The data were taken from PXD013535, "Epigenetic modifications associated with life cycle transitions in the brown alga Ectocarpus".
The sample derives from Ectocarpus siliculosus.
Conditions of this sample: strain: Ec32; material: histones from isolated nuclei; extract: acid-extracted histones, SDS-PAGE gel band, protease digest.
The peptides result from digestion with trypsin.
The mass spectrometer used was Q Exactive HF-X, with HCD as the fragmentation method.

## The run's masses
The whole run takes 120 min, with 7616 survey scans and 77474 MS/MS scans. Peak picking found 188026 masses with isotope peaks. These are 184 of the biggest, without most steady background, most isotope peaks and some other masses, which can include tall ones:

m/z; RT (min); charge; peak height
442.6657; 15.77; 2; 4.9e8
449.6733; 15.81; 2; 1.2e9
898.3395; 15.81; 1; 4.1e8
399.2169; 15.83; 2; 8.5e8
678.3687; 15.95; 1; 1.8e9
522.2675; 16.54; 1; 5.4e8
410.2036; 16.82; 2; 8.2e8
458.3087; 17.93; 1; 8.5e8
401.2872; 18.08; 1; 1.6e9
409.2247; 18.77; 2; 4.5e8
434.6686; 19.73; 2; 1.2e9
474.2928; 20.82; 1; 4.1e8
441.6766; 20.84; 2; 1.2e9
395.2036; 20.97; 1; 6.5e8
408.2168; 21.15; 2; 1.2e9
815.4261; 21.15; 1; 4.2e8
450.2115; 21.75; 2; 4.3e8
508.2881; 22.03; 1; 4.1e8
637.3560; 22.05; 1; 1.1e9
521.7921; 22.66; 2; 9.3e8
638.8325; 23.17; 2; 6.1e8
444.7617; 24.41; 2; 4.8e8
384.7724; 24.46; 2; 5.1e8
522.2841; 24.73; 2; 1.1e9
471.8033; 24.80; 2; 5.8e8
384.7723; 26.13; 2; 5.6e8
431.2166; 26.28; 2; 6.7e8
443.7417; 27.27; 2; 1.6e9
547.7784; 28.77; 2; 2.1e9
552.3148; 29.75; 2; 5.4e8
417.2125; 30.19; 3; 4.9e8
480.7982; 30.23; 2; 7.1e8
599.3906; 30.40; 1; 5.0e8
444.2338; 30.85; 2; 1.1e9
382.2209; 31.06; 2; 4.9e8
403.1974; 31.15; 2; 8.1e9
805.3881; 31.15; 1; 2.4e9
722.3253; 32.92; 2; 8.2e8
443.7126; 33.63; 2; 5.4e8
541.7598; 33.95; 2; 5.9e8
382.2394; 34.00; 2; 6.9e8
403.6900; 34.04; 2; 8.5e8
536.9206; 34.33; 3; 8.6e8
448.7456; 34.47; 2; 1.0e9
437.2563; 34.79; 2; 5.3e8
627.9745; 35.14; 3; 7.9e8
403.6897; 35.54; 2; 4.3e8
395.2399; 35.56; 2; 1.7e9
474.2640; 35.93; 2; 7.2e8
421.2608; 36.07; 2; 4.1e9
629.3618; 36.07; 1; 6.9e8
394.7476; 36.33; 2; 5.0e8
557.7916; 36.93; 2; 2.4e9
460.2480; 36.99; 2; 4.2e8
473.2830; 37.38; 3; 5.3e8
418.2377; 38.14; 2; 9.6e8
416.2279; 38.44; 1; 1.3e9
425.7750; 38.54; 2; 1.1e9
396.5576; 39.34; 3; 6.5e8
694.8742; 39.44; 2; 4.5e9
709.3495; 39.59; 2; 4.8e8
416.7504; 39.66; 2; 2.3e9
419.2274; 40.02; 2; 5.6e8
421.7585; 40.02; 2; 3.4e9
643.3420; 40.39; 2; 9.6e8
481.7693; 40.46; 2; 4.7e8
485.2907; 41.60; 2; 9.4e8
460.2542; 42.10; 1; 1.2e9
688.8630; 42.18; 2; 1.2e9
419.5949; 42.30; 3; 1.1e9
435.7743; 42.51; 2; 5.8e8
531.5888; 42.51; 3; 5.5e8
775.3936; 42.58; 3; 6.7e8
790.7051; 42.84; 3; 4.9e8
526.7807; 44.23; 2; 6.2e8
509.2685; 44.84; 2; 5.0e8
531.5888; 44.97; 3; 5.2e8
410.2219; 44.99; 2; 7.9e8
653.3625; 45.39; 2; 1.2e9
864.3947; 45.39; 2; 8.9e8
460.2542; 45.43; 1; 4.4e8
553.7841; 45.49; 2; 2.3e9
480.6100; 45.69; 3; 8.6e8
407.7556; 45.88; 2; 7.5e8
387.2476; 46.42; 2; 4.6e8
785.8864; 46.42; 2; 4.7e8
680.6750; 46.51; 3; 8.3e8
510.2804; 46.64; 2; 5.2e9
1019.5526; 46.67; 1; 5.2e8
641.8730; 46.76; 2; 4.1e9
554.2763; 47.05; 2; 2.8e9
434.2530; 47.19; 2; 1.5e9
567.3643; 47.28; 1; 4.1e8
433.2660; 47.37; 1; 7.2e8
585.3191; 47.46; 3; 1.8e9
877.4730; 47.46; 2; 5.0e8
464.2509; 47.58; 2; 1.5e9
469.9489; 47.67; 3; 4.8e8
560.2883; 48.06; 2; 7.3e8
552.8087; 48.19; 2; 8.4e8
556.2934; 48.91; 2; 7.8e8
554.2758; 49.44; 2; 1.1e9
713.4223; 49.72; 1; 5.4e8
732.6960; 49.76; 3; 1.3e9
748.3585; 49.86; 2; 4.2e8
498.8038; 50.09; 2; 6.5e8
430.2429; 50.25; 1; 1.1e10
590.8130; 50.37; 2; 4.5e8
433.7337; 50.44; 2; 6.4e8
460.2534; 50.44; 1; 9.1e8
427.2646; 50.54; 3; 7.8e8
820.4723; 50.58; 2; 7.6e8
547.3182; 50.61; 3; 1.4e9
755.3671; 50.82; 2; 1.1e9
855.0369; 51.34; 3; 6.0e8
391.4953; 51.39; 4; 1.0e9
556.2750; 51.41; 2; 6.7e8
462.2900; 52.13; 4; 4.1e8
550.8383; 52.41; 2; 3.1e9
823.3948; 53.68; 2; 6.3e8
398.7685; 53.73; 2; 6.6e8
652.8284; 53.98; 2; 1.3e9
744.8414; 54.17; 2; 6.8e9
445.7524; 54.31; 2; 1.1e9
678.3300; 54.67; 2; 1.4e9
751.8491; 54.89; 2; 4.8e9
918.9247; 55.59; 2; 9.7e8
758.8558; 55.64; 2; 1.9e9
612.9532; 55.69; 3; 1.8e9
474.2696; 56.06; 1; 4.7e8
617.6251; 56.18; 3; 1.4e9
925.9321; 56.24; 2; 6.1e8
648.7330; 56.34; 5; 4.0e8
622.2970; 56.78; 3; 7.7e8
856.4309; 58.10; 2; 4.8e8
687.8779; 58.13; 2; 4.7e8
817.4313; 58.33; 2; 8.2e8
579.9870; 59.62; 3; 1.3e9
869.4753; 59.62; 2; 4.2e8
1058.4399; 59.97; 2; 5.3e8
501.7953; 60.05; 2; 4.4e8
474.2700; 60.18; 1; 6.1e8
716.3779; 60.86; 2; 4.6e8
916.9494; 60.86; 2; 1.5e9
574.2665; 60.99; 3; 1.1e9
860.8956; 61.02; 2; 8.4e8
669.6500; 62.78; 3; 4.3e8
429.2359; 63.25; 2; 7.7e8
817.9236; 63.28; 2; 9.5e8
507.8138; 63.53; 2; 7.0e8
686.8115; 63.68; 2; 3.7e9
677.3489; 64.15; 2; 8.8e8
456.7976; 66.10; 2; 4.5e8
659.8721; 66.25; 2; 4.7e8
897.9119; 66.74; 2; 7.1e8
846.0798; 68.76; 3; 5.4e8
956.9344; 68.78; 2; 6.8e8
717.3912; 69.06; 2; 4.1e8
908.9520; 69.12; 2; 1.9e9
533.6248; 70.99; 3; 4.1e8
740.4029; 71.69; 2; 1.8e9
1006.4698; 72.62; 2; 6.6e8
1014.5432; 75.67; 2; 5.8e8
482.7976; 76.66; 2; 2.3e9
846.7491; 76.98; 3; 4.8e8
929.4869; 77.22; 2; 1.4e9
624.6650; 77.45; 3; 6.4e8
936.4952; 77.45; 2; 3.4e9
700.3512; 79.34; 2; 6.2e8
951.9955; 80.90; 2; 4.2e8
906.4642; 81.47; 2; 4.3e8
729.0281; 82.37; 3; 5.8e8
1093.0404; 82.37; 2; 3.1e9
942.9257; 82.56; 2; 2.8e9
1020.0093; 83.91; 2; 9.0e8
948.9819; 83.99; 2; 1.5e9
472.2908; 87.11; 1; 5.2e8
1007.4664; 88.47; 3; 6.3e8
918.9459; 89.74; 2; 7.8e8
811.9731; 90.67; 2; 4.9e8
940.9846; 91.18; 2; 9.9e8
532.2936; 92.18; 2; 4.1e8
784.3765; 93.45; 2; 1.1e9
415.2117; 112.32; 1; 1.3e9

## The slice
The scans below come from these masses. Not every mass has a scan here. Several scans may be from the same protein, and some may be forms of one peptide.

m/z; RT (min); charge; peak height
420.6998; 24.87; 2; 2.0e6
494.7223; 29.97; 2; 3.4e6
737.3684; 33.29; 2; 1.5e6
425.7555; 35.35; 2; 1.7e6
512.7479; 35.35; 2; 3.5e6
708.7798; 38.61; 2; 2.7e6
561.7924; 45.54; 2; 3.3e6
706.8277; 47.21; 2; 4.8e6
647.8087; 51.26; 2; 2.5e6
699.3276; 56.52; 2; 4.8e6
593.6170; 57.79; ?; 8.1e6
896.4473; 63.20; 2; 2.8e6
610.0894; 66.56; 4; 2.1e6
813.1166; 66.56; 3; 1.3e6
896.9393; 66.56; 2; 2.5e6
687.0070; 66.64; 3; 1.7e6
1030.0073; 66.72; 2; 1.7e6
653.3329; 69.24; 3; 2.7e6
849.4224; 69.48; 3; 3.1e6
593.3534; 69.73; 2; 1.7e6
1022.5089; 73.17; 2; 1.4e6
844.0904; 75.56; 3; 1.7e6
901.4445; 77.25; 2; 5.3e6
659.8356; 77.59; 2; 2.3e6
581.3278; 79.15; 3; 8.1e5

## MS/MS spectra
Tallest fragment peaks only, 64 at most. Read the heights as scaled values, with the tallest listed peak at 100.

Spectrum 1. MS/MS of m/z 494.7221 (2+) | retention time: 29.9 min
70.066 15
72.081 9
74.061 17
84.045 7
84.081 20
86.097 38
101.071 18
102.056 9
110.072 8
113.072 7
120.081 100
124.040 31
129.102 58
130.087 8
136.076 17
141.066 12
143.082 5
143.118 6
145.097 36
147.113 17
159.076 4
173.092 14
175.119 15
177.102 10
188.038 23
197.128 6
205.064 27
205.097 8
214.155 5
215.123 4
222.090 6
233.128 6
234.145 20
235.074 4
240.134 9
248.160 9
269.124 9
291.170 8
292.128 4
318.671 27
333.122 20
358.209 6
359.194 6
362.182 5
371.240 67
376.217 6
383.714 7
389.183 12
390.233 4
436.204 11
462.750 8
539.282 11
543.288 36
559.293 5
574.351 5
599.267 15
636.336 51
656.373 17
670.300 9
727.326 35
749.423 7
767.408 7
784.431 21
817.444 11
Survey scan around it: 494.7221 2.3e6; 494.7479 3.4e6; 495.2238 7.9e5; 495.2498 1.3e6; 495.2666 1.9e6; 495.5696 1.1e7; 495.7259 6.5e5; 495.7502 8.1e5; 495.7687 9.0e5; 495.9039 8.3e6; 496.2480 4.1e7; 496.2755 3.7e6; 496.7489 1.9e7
Best match: GGFGAYSDSK
Match confidence: 99%
Lower-ranked matches: none found
Fragment assignments: 147.113 [y1], 234.145 [y2], 436.204 [y4], 599.267 [y5], 670.300 [y6], 727.326 [y7], 129.102 [y1-18], 130.087 [y1-17], 292.128 [internal GAY], 84.081 [Imm-K-17], 120.081 [Imm-F], 136.076 [Imm-Y]
Probably mixed in: M(+15.99)SDEEKLPYQTK, 3+, precursor 495.57. Ions: 235.074 [b2], 248.160 [y2], 376.217 [y3], 539.282 [y4], 636.336 [y5], 749.423 [y6]

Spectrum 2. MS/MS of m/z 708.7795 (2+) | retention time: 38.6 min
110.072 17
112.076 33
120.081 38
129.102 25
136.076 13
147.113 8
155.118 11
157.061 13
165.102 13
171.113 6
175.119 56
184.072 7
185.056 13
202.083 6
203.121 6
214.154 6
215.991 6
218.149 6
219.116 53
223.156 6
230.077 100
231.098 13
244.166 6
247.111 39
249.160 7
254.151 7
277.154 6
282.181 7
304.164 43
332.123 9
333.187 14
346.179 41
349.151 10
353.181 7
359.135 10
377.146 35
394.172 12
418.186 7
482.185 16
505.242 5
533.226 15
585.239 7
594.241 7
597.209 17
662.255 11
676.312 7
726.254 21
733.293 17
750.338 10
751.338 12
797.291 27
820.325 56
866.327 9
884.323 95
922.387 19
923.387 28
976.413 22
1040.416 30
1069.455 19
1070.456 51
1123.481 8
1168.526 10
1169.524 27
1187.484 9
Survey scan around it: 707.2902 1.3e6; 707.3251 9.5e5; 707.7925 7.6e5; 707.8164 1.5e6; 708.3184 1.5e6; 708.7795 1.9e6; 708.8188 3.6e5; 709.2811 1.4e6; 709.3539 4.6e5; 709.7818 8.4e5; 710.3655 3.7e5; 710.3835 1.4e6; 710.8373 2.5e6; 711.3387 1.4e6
Best match: unidentified
Some peaks fit a peptide that may have been co-isolated: M(+15.99)VVFGDSQSDTGR, 2+, precursor 707.82. Ions: 175.119 [y1], 247.111 [b2], 333.187 [y3], 346.179 [b3], 750.338 [y7], 922.387 [y9], 1069.455 [y10], 1168.526 [y11]

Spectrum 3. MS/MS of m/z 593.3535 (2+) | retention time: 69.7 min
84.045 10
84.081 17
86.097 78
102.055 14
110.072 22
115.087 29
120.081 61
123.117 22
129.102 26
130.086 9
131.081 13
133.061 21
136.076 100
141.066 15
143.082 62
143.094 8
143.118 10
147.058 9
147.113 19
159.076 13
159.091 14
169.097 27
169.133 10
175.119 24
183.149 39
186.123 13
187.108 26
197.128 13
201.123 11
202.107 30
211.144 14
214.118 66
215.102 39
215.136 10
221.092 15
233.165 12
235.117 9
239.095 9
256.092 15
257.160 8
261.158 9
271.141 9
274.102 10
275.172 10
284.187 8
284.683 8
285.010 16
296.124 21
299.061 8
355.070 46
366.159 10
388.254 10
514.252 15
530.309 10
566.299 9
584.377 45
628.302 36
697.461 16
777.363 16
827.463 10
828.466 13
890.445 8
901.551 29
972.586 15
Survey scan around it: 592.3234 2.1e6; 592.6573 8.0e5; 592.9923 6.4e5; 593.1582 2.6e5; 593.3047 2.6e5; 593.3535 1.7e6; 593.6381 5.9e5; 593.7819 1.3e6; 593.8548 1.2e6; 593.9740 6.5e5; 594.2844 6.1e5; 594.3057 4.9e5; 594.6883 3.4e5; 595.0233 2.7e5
Best match: AAAAGFLPVLGAK
Match confidence: 99%
Lower-ranked matches: none found
Fragment assignments: 147.113 [y1], 275.172 [y3], 388.254 [y4], 584.377 [y6], 697.461 [y7], 901.551 [y9], 972.586 [y10], 143.082 [b2], 214.118 [b3], 129.102 [y1-18], 130.086 [y1-17], 201.123 [y2-17], 257.160 [y3-18], 115.087 [a2], 186.123 [a3], 271.141 [internal AAAG], 84.081 [Imm-K-17], 86.097 [Imm-L/I], 120.081 [Imm-F]

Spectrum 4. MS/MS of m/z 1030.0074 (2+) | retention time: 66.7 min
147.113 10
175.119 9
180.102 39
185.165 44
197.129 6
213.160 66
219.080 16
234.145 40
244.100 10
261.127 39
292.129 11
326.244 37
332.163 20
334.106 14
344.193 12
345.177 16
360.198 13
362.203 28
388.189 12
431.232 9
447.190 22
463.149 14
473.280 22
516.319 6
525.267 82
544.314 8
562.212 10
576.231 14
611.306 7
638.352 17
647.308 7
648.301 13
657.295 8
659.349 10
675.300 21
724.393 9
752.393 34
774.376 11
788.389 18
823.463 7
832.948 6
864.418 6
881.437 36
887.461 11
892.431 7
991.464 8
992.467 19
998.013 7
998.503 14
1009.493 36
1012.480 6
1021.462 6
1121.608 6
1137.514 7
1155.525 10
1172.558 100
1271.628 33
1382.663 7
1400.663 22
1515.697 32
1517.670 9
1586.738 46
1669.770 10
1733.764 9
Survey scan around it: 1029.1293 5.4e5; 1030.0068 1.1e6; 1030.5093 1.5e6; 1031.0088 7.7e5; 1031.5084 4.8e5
Best match: LVLM(+15.99)ADEVYQENIYQSK
Match confidence: 99%
Lower-ranked matches: none found
Fragment assignments: 147.113 [y1], 234.145 [y2], 362.203 [y3], 525.267 [y4], 638.352 [y5], 752.393 [y6], 881.437 [y7], 1009.493 [y8], 1172.558 [y9], 1271.628 [y10], 1400.663 [y11], 1515.697 [y12], 1586.738 [y13], 1733.764 [y14], 213.160 [b2], 326.244 [b3], 473.280 [b4], 544.314 [b5], 659.349 [b6], 788.389 [b7], 887.461 [b8], 344.193 [y3-18], 345.177 [y3-17], 864.418 [y7-17], 992.467 [y8-17], 1155.525 [y9-17], 1382.663 [y11-18], 1669.770 [y14-64], 724.393 [b7-64], 185.165 [a2], 516.319 [a5], 998.013 [prec-64^2], 219.080 [internal M(+15.99)A], 261.127 [internal LM(+15.99)], 292.129 [internal YQ], 332.163 [internal LM(+15.99)A], 334.106 [internal M(+15.99)AD], 360.198 [internal VLM(+15.99)], 431.232 [internal VLM(+15.99)A], 447.190 [internal LM(+15.99)AD], 463.149 [internal M(+15.99)ADE]

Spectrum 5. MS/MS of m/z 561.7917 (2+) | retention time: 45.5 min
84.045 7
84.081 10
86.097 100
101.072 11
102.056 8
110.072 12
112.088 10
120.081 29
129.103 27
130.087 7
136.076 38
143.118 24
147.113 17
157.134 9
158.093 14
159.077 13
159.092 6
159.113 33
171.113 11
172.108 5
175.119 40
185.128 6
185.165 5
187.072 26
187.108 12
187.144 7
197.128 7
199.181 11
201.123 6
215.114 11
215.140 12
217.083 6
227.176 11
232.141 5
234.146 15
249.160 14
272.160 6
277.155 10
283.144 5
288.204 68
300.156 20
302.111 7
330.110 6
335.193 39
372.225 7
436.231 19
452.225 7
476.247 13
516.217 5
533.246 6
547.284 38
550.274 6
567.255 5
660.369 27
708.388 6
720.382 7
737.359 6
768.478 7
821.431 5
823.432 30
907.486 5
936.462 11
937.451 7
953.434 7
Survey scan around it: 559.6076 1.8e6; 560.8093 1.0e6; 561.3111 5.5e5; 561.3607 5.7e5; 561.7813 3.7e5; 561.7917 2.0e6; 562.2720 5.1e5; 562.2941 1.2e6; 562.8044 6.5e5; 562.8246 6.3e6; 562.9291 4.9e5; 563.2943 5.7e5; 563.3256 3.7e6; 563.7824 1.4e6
Best match: GEIYLAATER
Match confidence: 99%
Lower-ranked matches: none found
Fragment assignments: 175.119 [y1], 476.247 [y4], 547.284 [y5], 660.369 [y6], 823.432 [y7], 187.072 [b2], 300.156 [b3], 158.093 [y1-17], 159.077 [a2], 272.160 [a3], 84.045 [Imm-E-18], 86.097 [Imm-L/I], 102.056 [Imm-E], 112.088 [Imm-R-17], 136.076 [Imm-Y]

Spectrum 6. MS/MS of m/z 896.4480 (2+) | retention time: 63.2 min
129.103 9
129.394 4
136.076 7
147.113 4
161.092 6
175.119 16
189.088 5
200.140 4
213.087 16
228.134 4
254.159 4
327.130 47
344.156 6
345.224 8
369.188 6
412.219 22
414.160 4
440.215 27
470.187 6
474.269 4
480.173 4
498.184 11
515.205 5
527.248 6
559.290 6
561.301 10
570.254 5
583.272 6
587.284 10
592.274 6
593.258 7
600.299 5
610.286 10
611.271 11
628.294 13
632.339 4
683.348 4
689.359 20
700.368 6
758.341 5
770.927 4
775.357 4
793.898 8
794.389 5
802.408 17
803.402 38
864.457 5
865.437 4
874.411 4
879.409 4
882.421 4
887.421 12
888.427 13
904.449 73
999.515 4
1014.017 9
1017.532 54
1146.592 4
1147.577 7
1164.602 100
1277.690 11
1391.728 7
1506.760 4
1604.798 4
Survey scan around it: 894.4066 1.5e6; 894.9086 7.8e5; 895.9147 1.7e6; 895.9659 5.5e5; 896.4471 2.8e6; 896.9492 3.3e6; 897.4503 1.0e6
Best match: TSPDNIFLTNGASEAVR
Match confidence: 99%
Lower-ranked matches: none found
Fragment assignments: 175.119 [y1], 345.224 [y3], 474.269 [y4], 561.301 [y5], 632.339 [y6], 689.359 [y7], 803.402 [y8], 904.449 [y9], 1017.532 [y10], 1164.602 [y11], 1277.690 [y12], 1391.728 [y13], 1506.760 [y14], 802.408 [y15^2], 189.088 [b2], 515.205 [b5], 628.294 [b6], 775.357 [b7], 887.421 [y9-17], 999.515 [y10-18], 1146.592 [y11-18], 1147.577 [y11-17], 793.898 [y15-17^2], 498.184 [b5-17], 610.286 [b6-18], 611.271 [b6-17], 758.341 [b7-17], 161.092 [a2], 600.299 [a6], 200.140 [internal NI-28], 213.087 [internal PD], 228.134 [internal NI], 327.130 [internal PDN], 344.156 [internal TNGA], 414.160 [internal SPDN], 440.215 [internal PDNI], 587.284 [internal PDNIF], 700.368 [internal PDNIFL], 888.427 [y9-17+i]

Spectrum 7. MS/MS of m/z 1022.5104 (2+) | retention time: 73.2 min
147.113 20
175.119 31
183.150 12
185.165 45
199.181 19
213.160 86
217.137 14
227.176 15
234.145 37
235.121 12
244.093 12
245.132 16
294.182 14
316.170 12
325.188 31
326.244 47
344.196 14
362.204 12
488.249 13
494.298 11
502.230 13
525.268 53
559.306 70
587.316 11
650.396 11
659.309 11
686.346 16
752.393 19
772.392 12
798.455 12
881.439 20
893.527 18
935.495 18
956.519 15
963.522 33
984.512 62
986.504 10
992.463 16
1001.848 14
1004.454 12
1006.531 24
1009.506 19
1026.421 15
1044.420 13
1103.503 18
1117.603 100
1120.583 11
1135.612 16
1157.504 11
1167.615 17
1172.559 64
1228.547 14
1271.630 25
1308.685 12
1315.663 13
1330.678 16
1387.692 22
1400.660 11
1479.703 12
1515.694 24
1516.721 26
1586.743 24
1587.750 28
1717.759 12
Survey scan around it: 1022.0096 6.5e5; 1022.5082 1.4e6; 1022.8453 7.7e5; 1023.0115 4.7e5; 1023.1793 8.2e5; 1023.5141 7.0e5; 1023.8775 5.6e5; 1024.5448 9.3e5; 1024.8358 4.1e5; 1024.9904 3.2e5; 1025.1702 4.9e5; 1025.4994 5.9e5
Best match: LVLMADEVYQENIYQSK as its M+1 isotope
Match confidence: 99%
Lower-ranked matches: none found
Fragment assignments: 147.113 [y1], 234.145 [y2], 362.204 [y3], 525.268 [y4], 752.393 [y6], 881.439 [y7], 1009.506 [y8], 1172.559 [y9], 1271.630 [y10], 1400.660 [y11], 1515.694 [y12], 1586.743 [y13], 213.160 [b2], 326.244 [b3], 772.392 [b7], 344.196 [y3-18], 992.463 [y8-17], 185.165 [a2], 316.170 [internal LMA], 1587.750 [y13+i]

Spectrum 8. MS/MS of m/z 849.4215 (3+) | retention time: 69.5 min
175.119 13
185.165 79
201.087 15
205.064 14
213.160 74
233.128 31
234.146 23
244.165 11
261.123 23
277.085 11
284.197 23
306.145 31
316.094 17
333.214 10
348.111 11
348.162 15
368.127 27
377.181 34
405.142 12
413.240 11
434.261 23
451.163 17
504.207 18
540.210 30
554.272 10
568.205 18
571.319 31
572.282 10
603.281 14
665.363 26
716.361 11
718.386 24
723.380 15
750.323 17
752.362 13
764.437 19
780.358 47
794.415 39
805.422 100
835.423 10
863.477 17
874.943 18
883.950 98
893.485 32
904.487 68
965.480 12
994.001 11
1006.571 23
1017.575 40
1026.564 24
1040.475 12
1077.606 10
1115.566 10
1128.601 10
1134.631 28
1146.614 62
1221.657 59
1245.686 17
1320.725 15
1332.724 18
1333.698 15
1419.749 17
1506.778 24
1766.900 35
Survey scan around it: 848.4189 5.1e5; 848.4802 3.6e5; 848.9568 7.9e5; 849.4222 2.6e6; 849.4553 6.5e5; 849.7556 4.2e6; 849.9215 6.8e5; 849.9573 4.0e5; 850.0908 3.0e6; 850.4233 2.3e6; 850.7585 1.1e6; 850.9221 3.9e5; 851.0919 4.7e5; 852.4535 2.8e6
Best match: VLAEM(+15.99)GYPYSSSVELVSFHTVSK
Match confidence: 99%
Lower-ranked matches: none found
Fragment assignments: 234.146 [y2], 333.214 [y3], 434.261 [y4], 571.319 [y5], 718.386 [y6], 805.422 [y7], 904.487 [y8], 1017.575 [y9], 1146.614 [y10], 1245.686 [y11], 1332.724 [y12], 1419.749 [y13], 1506.778 [y14], 835.423 [y15^2], 1766.900 [y16], 883.950 [y16^2], 965.480 [y17^2], 994.001 [y18^2], 213.160 [b2], 284.197 [b3], 413.240 [b4], 780.358 [b7], 1040.475 [b9], 1128.601 [y10-18], 874.943 [y16-18^2], 716.361 [b7-64], 185.165 [a2], 752.362 [a7], 201.087 [internal AE], 205.064 [internal M(+15.99)G], 233.128 [internal YP-28], 261.123 [internal YP], 277.085 [internal EM(+15.99)], 368.127 [internal M(+15.99)GY], 405.142 [internal AEM(+15.99)G]

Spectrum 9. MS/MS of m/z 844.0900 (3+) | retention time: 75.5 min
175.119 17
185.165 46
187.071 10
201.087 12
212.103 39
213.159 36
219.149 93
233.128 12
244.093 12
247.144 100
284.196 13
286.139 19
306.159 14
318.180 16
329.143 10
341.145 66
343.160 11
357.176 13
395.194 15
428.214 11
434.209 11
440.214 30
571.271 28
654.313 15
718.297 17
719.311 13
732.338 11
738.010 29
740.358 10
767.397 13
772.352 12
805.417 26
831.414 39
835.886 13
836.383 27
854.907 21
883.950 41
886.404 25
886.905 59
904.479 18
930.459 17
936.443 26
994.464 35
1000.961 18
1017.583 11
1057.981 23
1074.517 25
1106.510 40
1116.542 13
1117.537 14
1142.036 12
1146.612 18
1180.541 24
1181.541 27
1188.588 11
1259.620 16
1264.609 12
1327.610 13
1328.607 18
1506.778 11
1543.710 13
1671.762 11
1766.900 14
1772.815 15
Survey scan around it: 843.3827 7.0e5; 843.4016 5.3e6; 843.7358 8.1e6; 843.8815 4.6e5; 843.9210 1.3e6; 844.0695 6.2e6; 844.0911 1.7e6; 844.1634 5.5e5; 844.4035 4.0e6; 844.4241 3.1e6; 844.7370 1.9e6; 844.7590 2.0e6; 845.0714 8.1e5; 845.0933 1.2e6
Compared with scan 8, the neutral mass is about 15.99 Da lighter. Recurring here: that scan's b3, y7, y8, y9, y10, y14, y16 and y16^2.
Best match: VLAEMGYPYSSSVELVSFHTVSK
Match confidence: 90%
Lower-ranked matches: none found
Fragment assignments: 805.417 [y7], 904.479 [y8], 1017.583 [y9], 1146.612 [y10], 1506.778 [y14], 1766.900 [y16], 883.950 [y16^2], 213.159 [b2], 284.196 [b3], 1180.541 [b11-18], 185.165 [a2], 1181.541 [b11-18+i]

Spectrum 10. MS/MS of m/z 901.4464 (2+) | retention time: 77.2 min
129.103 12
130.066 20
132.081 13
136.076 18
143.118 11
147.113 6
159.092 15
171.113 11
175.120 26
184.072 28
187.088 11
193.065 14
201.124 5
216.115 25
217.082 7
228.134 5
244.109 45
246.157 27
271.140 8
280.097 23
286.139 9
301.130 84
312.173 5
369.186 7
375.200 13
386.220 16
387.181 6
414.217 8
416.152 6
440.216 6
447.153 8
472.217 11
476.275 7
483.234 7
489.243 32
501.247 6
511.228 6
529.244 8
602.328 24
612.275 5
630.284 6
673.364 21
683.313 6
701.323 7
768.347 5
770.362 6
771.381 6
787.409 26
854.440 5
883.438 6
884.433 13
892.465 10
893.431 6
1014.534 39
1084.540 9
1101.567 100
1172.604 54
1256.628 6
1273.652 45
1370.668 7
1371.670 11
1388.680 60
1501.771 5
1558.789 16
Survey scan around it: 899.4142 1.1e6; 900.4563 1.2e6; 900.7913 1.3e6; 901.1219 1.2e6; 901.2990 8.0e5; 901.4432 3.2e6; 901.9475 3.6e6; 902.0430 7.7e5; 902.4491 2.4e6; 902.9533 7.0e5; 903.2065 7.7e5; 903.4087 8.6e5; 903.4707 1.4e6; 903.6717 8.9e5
Best match: GWGLDTASLNNALNEAR
Match confidence: 99%
Lower-ranked matches: none found
Fragment assignments: 175.120 [y1], 246.157 [y2], 375.200 [y3], 489.243 [y4], 602.328 [y5], 673.364 [y6], 787.409 [y7], 1014.534 [y9], 1101.567 [y10], 1172.604 [y11], 1273.652 [y12], 1388.680 [y13], 1501.771 [y14], 1558.789 [y15], 244.109 [b2], 301.130 [b3], 414.217 [b4], 529.244 [b5], 630.284 [b6], 701.323 [b7], 472.217 [y4-17], 1084.540 [y10-17], 1256.628 [y12-17], 1370.668 [y13-18], 771.381 [y15-17^2], 511.228 [b5-18], 612.275 [b6-18], 683.313 [b7-18], 883.438 [b9-18], 216.115 [a2], 386.220 [a4], 501.247 [a5], 143.118 [internal GL-28], 171.113 [internal GL], 201.124 [internal SL], 217.082 [internal DT], 228.134 [internal LN], 286.139 [internal GLD], 159.092 [Imm-W], 1371.670 [y13-18+i]

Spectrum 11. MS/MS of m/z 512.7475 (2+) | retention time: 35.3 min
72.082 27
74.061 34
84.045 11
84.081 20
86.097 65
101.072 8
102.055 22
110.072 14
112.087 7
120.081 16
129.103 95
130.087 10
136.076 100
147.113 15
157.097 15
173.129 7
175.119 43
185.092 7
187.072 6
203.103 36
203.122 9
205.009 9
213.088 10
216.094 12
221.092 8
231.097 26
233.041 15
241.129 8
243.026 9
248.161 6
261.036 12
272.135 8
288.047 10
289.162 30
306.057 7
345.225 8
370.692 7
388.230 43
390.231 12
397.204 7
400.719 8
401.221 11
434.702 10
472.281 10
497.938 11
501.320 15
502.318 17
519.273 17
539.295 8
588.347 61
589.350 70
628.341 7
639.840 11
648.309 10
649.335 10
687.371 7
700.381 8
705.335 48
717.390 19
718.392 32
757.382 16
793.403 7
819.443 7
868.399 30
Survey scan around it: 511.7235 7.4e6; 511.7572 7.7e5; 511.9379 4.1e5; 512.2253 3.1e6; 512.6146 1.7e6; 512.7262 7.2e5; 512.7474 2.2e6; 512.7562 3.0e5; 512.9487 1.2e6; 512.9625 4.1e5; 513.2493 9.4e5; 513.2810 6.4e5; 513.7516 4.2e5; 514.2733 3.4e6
Best match: GVYGEC(+71.04)GLR
Match confidence: 90%
Lower-ranked matches: none found
Fragment assignments: 175.119 [y1], 345.225 [y3], 519.273 [y4], 648.309 [y5], 705.335 [y6], 868.399 [y7], 434.702 [y7^2], 157.097 [b2], 129.103 [a2], 72.082 [Imm-V], 84.045 [Imm-E-18], 86.097 [Imm-L/I], 102.055 [Imm-E], 112.087 [Imm-R-17], 136.076 [Imm-Y]

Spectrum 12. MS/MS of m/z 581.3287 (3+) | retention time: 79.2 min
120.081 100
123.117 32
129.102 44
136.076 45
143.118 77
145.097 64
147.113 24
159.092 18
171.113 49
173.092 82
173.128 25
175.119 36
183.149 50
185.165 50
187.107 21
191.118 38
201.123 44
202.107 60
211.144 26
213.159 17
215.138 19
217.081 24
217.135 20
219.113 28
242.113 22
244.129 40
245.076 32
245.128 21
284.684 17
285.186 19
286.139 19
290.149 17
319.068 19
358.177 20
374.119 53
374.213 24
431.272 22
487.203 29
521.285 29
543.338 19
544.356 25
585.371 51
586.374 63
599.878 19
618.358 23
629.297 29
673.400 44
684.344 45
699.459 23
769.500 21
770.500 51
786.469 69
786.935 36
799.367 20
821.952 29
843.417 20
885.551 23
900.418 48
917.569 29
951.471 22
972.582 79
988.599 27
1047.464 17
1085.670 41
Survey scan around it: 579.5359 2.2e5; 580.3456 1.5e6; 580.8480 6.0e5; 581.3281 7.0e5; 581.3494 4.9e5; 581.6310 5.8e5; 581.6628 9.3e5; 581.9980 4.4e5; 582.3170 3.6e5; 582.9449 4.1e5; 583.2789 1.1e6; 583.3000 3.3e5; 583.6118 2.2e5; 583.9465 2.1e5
Best match: VADEELLSVIELAGRK
Match confidence: 99%
Lower-ranked matches: none found
Fragment assignments: 147.113 [y1], 431.272 [y4], 544.356 [y5], 673.400 [y6], 885.551 [y8], 972.582 [y9], 1085.670 [y10], 543.338 [y10^2], 599.878 [y11^2], 821.952 [y15^2], 171.113 [b2], 286.139 [b3], 129.102 [y1-18], 143.118 [a2], 374.119 [internal DEE], 487.203 [internal DEEL]

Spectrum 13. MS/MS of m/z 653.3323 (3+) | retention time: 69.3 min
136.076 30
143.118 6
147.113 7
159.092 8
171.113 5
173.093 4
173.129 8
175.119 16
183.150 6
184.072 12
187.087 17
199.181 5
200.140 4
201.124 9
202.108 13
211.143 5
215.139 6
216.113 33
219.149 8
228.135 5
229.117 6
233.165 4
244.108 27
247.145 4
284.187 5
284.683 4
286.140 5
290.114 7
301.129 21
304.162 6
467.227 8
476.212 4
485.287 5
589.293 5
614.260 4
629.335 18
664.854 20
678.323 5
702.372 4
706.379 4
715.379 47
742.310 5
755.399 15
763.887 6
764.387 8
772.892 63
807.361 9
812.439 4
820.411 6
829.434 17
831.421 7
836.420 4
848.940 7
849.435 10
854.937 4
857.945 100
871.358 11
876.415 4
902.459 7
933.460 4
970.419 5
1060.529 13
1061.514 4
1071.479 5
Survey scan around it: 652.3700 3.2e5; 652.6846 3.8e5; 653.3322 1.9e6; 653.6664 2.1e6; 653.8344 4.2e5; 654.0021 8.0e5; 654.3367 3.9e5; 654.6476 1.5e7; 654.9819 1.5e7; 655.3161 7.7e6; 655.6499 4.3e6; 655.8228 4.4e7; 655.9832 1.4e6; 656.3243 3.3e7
Compared with scan 10, the neutral mass is about 156.10 Da heavier. The peaks in common include that scan's b2, b3 and y1.
Best match: GWGLDTASLNNALNEARR
Match confidence: 90%
Lower-ranked matches: none found
Fragment assignments: 175.119 [y1], 629.335 [y11^2], 664.854 [y12^2], 715.379 [y13^2], 772.892 [y14^2], 829.434 [y15^2], 857.945 [y16^2], 244.108 [b2], 301.129 [b3], 812.439 [y7-17], 706.379 [y13-18^2], 763.887 [y14-18^2], 848.940 [y16-18^2], 849.435 [y16-17^2], 216.113 [a2], 143.118 [internal GL-28], 171.113 [internal GL], 173.093 [internal TA], 173.129 [internal SL-28], 200.140 [internal LN-28], 201.124 [internal SL], 228.135 [internal LN], 229.117 [internal LD], 286.140 [internal GLD], 159.092 [Imm-W], 764.387 [y14-18^2+i]

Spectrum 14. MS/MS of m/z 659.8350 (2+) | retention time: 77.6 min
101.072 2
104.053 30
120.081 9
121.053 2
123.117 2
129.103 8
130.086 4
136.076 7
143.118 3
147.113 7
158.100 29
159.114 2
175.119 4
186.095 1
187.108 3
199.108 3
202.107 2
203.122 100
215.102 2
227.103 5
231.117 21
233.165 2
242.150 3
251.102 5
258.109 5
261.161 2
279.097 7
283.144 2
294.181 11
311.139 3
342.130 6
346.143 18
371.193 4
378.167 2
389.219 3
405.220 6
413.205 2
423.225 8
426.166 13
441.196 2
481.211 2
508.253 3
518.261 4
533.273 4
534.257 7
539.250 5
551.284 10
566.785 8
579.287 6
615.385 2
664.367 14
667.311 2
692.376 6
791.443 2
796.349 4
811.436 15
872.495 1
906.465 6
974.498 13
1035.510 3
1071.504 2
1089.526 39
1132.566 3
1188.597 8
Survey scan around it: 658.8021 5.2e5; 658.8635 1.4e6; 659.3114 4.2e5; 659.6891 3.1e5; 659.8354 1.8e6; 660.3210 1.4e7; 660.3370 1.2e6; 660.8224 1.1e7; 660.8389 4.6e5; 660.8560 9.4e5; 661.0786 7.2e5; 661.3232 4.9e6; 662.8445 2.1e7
Best match: VSPEDVLAFADR
Match confidence: 90%
Lower-ranked matches: none found
Fragment assignments: 175.119 [y1], 508.253 [y4], 579.287 [y5], 692.376 [y6], 791.443 [y7], 906.465 [y8], 1035.510 [y9], 518.261 [y9^2], 1132.566 [y10], 566.785 [y10^2], 187.108 [b2], 413.205 [b4], 159.114 [a2], 120.081 [Imm-F]
Probably mixed in: MVDYFLQEFK, 2+, precursor 660.32. Ions: 147.113 [y1], 231.117 [b2], 294.181 [y2], 346.143 [b3], 423.225 [y3], 551.284 [y4], 664.367 [y5], 811.436 [y6], 974.498 [y7], 1089.526 [y8], 1188.597 [y9]

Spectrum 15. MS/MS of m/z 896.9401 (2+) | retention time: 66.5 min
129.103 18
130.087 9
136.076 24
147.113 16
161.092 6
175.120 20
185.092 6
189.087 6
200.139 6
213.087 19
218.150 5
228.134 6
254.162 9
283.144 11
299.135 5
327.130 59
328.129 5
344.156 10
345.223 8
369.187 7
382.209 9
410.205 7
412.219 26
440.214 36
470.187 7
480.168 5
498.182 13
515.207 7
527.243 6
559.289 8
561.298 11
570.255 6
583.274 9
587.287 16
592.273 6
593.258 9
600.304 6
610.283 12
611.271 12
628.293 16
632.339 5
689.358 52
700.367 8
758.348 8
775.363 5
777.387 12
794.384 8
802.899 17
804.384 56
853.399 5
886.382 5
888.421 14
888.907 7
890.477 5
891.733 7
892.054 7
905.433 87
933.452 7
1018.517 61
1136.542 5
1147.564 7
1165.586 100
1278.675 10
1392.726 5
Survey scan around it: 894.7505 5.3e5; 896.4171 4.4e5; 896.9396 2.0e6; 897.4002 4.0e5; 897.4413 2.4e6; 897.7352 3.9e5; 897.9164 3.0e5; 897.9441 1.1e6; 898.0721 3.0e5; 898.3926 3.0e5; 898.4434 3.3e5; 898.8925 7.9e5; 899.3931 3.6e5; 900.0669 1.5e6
Relative to scan 6, this peptide measures about 0.98 Da heavier. Shared peaks include scan 6's b5, b6, b7, y1, y3, y5, y6 and y7. Moved by the same mass: that scan's y8 to 804.384, y9 to 905.433, y10 to 1018.517, y11 to 1165.586, y12 to 1278.675.
Best match: TSPDNIFLTN(+0.98)GASEAVR
Match confidence: 99%
Lower-ranked matches: none found
Fragment assignments: 175.120 [y1], 345.223 [y3], 561.298 [y5], 632.339 [y6], 689.358 [y7], 804.384 [y8], 905.433 [y9], 1018.517 [y10], 1165.586 [y11], 1278.675 [y12], 802.899 [y15^2], 189.087 [b2], 515.207 [b5], 628.293 [b6], 775.363 [b7], 1147.564 [y11-18], 794.384 [y15-17^2], 498.182 [b5-17], 610.283 [b6-18], 611.271 [b6-17], 161.092 [a2], 888.421 [prec-17^2], 185.092 [internal SP], 200.139 [internal NI-28], 213.087 [internal PD], 228.134 [internal NI], 327.130 [internal PDN], 440.214 [internal PDNI], 587.287 [internal PDNIF], 700.367 [internal PDNIFL]

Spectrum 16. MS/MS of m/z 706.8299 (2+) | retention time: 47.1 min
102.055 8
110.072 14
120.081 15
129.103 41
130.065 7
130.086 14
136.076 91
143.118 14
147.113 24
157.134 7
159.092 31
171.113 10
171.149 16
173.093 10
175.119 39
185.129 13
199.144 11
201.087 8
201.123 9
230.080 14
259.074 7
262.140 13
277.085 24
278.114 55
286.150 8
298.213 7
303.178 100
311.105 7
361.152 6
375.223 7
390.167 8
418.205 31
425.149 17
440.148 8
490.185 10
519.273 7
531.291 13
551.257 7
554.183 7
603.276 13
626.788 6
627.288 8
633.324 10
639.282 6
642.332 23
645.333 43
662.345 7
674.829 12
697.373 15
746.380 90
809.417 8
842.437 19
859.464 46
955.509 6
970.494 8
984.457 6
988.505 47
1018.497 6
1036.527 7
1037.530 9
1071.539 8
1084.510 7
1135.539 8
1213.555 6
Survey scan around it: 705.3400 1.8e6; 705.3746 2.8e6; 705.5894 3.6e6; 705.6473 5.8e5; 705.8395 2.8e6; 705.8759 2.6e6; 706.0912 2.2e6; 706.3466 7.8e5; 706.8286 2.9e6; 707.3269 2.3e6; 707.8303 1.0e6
Best match: GGYM(+15.99)ELTNIDQR
Match confidence: 99%
Lower-ranked matches: none found
Fragment assignments: 175.119 [y1], 303.178 [y2], 418.205 [y3], 531.291 [y4], 645.333 [y5], 746.380 [y6], 859.464 [y7], 988.505 [y8], 1135.539 [y9], 278.114 [b3], 425.149 [b4], 286.150 [y2-17], 842.437 [y7-17], 970.494 [y8-18], 1071.539 [y9-64], 361.152 [b4-64], 603.276 [b6-64], 674.829 [prec-64^2], 259.074 [internal M(+15.99)E-18], 277.085 [internal M(+15.99)E], 311.105 [internal YM(+15.99)], 390.167 [internal M(+15.99)EL], 440.148 [internal YM(+15.99)E], 102.055 [Imm-E], 136.076 [Imm-Y]

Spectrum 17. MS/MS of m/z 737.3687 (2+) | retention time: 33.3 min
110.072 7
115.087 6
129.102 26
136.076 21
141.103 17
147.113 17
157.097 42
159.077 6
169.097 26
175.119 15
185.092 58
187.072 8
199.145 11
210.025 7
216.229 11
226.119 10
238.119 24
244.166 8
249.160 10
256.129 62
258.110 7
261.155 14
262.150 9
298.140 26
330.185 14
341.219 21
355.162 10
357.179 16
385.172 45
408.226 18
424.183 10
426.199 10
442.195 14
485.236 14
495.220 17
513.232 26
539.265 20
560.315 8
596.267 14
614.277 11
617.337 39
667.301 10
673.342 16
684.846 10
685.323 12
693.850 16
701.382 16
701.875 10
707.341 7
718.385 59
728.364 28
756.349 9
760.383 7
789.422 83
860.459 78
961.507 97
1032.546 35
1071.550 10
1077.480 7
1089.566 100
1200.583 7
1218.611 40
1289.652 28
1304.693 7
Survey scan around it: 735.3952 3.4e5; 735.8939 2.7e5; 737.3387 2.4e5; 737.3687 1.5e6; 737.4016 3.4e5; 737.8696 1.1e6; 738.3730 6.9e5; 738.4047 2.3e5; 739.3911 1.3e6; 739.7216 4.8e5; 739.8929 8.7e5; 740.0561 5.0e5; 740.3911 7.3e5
Best match: SPAEGATAATGGGALSR
Match confidence: 99%
Lower-ranked matches: none found
Fragment assignments: 175.119 [y1], 262.150 [y2], 560.315 [y6], 617.337 [y7], 718.385 [y8], 789.422 [y9], 860.459 [y10], 961.507 [y11], 1032.546 [y12], 1089.566 [y13], 1218.611 [y14], 1289.652 [y15], 693.850 [y16^2], 185.092 [b2], 256.129 [b3], 385.172 [b4], 442.195 [b5], 513.232 [b6], 614.277 [b7], 685.323 [b8], 756.349 [b9], 1071.550 [y13-18], 684.846 [y16-18^2], 238.119 [b3-18], 424.183 [b5-18], 495.220 [b6-18], 596.267 [b7-18], 667.301 [b8-18], 157.097 [a2], 357.179 [a4], 485.236 [a6], 728.364 [prec-18^2], 141.103 [internal PA-28], 159.077 [internal TG], 169.097 [internal PA], 187.072 [internal EG], 258.110 [internal AEG], 298.140 [internal PAE], 355.162 [internal PAEG], 426.199 [internal PAEGA]

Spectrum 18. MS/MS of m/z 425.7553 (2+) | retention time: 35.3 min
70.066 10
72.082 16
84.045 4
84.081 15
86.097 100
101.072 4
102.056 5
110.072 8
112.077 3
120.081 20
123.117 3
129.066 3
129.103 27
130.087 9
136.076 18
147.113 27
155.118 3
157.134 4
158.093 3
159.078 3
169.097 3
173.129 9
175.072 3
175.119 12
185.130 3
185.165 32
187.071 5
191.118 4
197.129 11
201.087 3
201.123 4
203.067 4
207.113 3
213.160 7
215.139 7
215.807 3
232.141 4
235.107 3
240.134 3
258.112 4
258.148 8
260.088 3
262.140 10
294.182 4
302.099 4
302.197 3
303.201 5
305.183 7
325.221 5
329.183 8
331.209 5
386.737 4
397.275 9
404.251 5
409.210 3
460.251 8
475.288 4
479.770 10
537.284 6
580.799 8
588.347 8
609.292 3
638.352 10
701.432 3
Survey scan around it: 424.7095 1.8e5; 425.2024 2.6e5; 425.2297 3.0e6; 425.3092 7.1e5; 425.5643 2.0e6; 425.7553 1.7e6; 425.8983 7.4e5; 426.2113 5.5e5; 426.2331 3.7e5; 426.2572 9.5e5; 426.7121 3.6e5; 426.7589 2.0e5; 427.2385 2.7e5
Best match: LVYAVGTK
Match confidence: 99%
Lower-ranked matches: none found
Fragment assignments: 147.113 [y1], 305.183 [y3], 404.251 [y4], 475.288 [y5], 638.352 [y6], 213.160 [b2], 129.103 [y1-18], 130.087 [y1-17], 185.165 [a2], 159.078 [internal GT], 207.113 [internal YA-28], 235.107 [internal YA], 329.183 [internal AVGT], 72.082 [Imm-V], 84.081 [Imm-K-17], 86.097 [Imm-L/I], 136.076 [Imm-Y]
Probably mixed in: LSDGEALKEVGR, 3+, precursor 425.23. Ions: 175.119 [y1], 201.123 [b2], 232.141 [y2], 331.209 [y3], 460.251 [y4], 588.347 [y5], 701.432 [y6]

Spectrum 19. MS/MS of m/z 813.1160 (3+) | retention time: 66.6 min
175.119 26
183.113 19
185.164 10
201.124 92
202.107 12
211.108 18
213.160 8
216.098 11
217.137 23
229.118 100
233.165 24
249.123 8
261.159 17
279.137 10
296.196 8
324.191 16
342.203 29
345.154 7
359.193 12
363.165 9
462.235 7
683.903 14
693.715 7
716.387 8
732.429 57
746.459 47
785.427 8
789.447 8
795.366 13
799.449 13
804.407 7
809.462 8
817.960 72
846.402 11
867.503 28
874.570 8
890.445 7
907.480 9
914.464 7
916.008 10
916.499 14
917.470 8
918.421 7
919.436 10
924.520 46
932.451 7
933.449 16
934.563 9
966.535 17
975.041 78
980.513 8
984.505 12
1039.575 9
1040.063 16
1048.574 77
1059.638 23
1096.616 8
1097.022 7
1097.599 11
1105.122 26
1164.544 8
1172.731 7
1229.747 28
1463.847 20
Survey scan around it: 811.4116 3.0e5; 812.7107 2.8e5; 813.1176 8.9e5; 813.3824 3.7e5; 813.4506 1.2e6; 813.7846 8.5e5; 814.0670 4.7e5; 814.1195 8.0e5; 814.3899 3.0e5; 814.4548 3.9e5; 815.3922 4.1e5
Best match: EVIFTNVGNPHGLGQKPLTFLR
Match confidence: 99%
Lower-ranked matches: none found
Fragment assignments: 175.119 [y1], 746.459 [y6], 1059.638 [y9], 1172.731 [y10], 1229.747 [y11], 683.903 [y12^2], 1463.847 [y13], 732.429 [y13^2], 789.447 [y14^2], 817.960 [y15^2], 867.503 [y16^2], 924.520 [y17^2], 975.041 [y18^2], 1048.574 [y19^2], 1105.122 [y20^2], 229.118 [b2], 342.203 [b3], 916.008 [y17-17^2], 966.535 [y18-17^2], 1039.575 [y19-18^2], 1040.063 [y19-17^2], 1096.616 [y20-17^2], 211.108 [b2-18], 324.191 [b3-18], 785.427 [b7-18], 201.124 [a2], 185.164 [internal VI-28], 213.160 [internal VI], 216.098 [internal TN], 233.165 [internal IF-28], 249.123 [internal FT], 261.159 [internal IF], 345.154 [internal FTN-18], 363.165 [internal FTN], 462.235 [internal FTNV]

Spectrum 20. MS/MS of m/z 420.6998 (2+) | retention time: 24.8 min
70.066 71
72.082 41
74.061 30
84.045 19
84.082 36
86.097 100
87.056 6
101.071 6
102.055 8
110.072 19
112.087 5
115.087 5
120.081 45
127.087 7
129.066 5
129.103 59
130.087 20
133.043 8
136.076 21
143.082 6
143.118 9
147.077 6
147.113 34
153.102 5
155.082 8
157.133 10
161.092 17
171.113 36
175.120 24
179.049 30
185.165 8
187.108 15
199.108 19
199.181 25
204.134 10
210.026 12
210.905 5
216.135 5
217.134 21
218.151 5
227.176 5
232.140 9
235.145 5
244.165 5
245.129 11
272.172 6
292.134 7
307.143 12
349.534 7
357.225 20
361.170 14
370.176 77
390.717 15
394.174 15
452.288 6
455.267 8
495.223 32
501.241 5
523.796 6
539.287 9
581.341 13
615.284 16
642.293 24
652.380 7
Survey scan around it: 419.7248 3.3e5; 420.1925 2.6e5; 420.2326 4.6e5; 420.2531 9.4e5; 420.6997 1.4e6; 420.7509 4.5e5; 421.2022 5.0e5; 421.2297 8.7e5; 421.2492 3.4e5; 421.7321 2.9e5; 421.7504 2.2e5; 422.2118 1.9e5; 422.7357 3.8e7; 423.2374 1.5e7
Best match: TPFTSC(+57.02)K
Match confidence: 99%
Lower-ranked matches: none found
Fragment assignments: 147.113 [y1], 307.143 [y2], 394.174 [y3], 495.223 [y4], 642.293 [y5], 370.176 [y6^2], 199.108 [b2], 129.103 [y1-18], 130.087 [y1-17], 361.170 [y6-18^2], 74.061 [a1], 171.113 [a2], 70.066 [Imm-P], 84.082 [Imm-K-17], 120.081 [Imm-F], 133.043 [Imm-C(cam)]

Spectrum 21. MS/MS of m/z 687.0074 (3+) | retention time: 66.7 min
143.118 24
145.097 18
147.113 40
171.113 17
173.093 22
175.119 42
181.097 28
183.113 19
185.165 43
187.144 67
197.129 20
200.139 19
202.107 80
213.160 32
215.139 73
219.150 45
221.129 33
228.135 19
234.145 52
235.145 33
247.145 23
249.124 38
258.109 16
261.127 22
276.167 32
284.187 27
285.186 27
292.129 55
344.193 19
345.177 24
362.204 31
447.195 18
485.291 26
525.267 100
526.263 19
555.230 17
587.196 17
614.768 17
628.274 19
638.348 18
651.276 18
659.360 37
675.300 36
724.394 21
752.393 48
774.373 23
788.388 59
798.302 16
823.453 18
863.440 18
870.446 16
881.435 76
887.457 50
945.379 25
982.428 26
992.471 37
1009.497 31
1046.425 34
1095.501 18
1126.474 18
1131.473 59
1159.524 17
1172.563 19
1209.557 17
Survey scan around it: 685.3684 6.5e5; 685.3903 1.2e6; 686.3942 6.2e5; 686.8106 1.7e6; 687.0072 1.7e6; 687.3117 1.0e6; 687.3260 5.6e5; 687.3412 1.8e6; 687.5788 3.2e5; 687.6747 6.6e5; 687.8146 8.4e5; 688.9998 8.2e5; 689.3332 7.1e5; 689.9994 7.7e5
The same neutral mass as scan 4, at another charge and at about the same time. The peaks in common include scan 4's y2, y3, y4, y5, y6, y7, y8 and y9.
Best match: LVLM(+15.99)ADEVYQENIYQSK
Match confidence: 99%
Lower-ranked matches: none found
Fragment assignments: 147.113 [y1], 234.145 [y2], 362.204 [y3], 525.267 [y4], 638.348 [y5], 752.393 [y6], 881.435 [y7], 1009.497 [y8], 1172.563 [y9], 213.160 [b2], 788.388 [b7], 887.457 [b8], 344.193 [y3-18], 345.177 [y3-17], 173.093 [y3-17^2], 992.471 [y8-17], 724.394 [b7-64], 823.453 [b8-64], 185.165 [a2]

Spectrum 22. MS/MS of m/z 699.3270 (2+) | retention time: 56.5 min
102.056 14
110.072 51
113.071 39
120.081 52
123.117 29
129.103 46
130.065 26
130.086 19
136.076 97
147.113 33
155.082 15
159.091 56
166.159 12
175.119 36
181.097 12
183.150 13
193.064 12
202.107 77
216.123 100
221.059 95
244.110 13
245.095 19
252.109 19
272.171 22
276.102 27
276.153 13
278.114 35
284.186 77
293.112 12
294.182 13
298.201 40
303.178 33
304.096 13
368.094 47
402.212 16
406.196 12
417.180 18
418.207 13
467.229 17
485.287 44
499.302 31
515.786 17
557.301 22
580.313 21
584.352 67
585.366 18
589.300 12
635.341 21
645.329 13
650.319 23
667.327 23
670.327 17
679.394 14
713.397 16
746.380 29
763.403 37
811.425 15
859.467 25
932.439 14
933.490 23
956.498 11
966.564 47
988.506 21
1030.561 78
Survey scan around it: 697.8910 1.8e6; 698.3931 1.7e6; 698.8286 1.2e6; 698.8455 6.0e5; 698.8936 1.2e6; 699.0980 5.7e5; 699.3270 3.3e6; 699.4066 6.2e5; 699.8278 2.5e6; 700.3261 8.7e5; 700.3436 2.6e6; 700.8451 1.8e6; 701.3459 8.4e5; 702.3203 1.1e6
Best match: GGYMELTNIDQR as its M+1 isotope
Match confidence: 90%
Lower-ranked matches: none found
Fragment assignments: 175.119 [y1], 303.178 [y2], 418.207 [y3], 645.329 [y5], 746.380 [y6], 859.467 [y7], 988.506 [y8], 670.327 [y11^2], 278.114 [b3], 102.056 [Imm-E], 136.076 [Imm-Y]

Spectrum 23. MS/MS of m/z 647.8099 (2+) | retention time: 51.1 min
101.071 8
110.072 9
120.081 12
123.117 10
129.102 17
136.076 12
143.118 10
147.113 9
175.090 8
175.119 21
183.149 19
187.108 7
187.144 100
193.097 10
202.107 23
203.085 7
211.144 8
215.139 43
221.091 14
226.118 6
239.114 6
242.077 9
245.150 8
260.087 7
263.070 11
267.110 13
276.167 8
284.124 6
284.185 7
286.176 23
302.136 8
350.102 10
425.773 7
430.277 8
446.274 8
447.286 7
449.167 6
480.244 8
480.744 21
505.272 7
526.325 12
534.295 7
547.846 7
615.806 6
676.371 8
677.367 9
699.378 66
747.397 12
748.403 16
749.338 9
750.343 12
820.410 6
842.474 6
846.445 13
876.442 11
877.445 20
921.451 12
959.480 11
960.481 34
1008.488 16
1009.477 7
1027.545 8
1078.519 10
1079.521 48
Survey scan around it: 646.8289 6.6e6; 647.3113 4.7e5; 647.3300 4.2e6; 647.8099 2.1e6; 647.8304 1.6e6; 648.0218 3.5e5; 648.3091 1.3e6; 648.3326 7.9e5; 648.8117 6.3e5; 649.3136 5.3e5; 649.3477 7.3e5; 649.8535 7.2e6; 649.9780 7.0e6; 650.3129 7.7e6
Best match: VSDM(+15.99)FPGDAIAR
Match confidence: 99%
Lower-ranked matches: none found
Fragment assignments: 175.119 [y1], 430.277 [y4], 699.378 [y7], 846.445 [y8], 187.108 [b2], 302.136 [b3], 449.167 [b4], 284.124 [b3-18], 615.806 [prec-64^2], 120.081 [Imm-F]
Probably mixed in: TIAMEATEGLTR, 2+, precursor 646.83. Ions: 215.139 [b2], 276.167 [y2], 286.176 [b3], 446.274 [y4], 747.397 [y7], 876.442 [y8], 1078.519 [y10]

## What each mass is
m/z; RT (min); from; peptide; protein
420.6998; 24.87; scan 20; TPFTSC(+57.02)K; OsNAAT1
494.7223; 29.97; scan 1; GGFGAYSDSK; OsNAAT1
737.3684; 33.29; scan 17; SPAEGATAATGGGALSR; NDA
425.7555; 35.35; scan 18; LVYAVGTK; NDA
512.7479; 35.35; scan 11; GVYGEC(+71.04)GLR; OsNAAT1
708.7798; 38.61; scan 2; unknown; -
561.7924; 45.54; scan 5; GEIYLAATER; OsNAAT1
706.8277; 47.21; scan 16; GGYM(+15.99)ELTNIDQR; OsNAAT1
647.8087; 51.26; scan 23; VSDM(+15.99)FPGDAIAR; OsNAAT1
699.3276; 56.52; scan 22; GGYMELTNIDQR as its M+1 isotope; OsNAAT1
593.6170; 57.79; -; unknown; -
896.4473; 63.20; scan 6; TSPDNIFLTNGASEAVR; OsNAAT1
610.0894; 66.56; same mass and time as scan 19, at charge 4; EVIFTNVGNPHGLGQKPLTFLR; OsNAAT1
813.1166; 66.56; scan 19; EVIFTNVGNPHGLGQKPLTFLR; OsNAAT1
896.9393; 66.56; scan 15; TSPDNIFLTN(+0.98)GASEAVR; OsNAAT1
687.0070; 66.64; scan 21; LVLM(+15.99)ADEVYQENIYQSK; OsNAAT1
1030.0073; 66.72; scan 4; LVLM(+15.99)ADEVYQENIYQSK; OsNAAT1
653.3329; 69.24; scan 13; GWGLDTASLNNALNEARR; OsNAAT1
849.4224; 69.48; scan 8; VLAEM(+15.99)GYPYSSSVELVSFHTVSK; OsNAAT1
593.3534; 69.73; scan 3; AAAAGFLPVLGAK; NDA
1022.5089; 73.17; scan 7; LVLMADEVYQENIYQSK as its M+1 isotope; OsNAAT1
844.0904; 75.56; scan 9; VLAEMGYPYSSSVELVSFHTVSK; OsNAAT1
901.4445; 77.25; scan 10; GWGLDTASLNNALNEAR; OsNAAT1
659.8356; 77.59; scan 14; VSPEDVLAFADR; NDA
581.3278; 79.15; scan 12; VADEELLSVIELAGRK; NDA

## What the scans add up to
- Scans 1, 4, 5, 6, 7, 8, 9, 10, 11, 13, 15, 16, 19, 20, 21, 22 and 23: 12 peptides of Nicotinanamine aminotransferase A (OsNAAT1, D7G750). These scans cover residues 27-36, 42-63, 80-91, 101-110, 131-147, 192-209, 247-270 and 272-315 of its 490 residues.
- Scans 3, 12, 14, 17 and 18: 5 peptides of NADH dehydrogenase (Ubiquinone) (NDA, D8LNX6). These scans cover residues 34-62, 75-86, 242-258 and 286-293 of its 638 residues.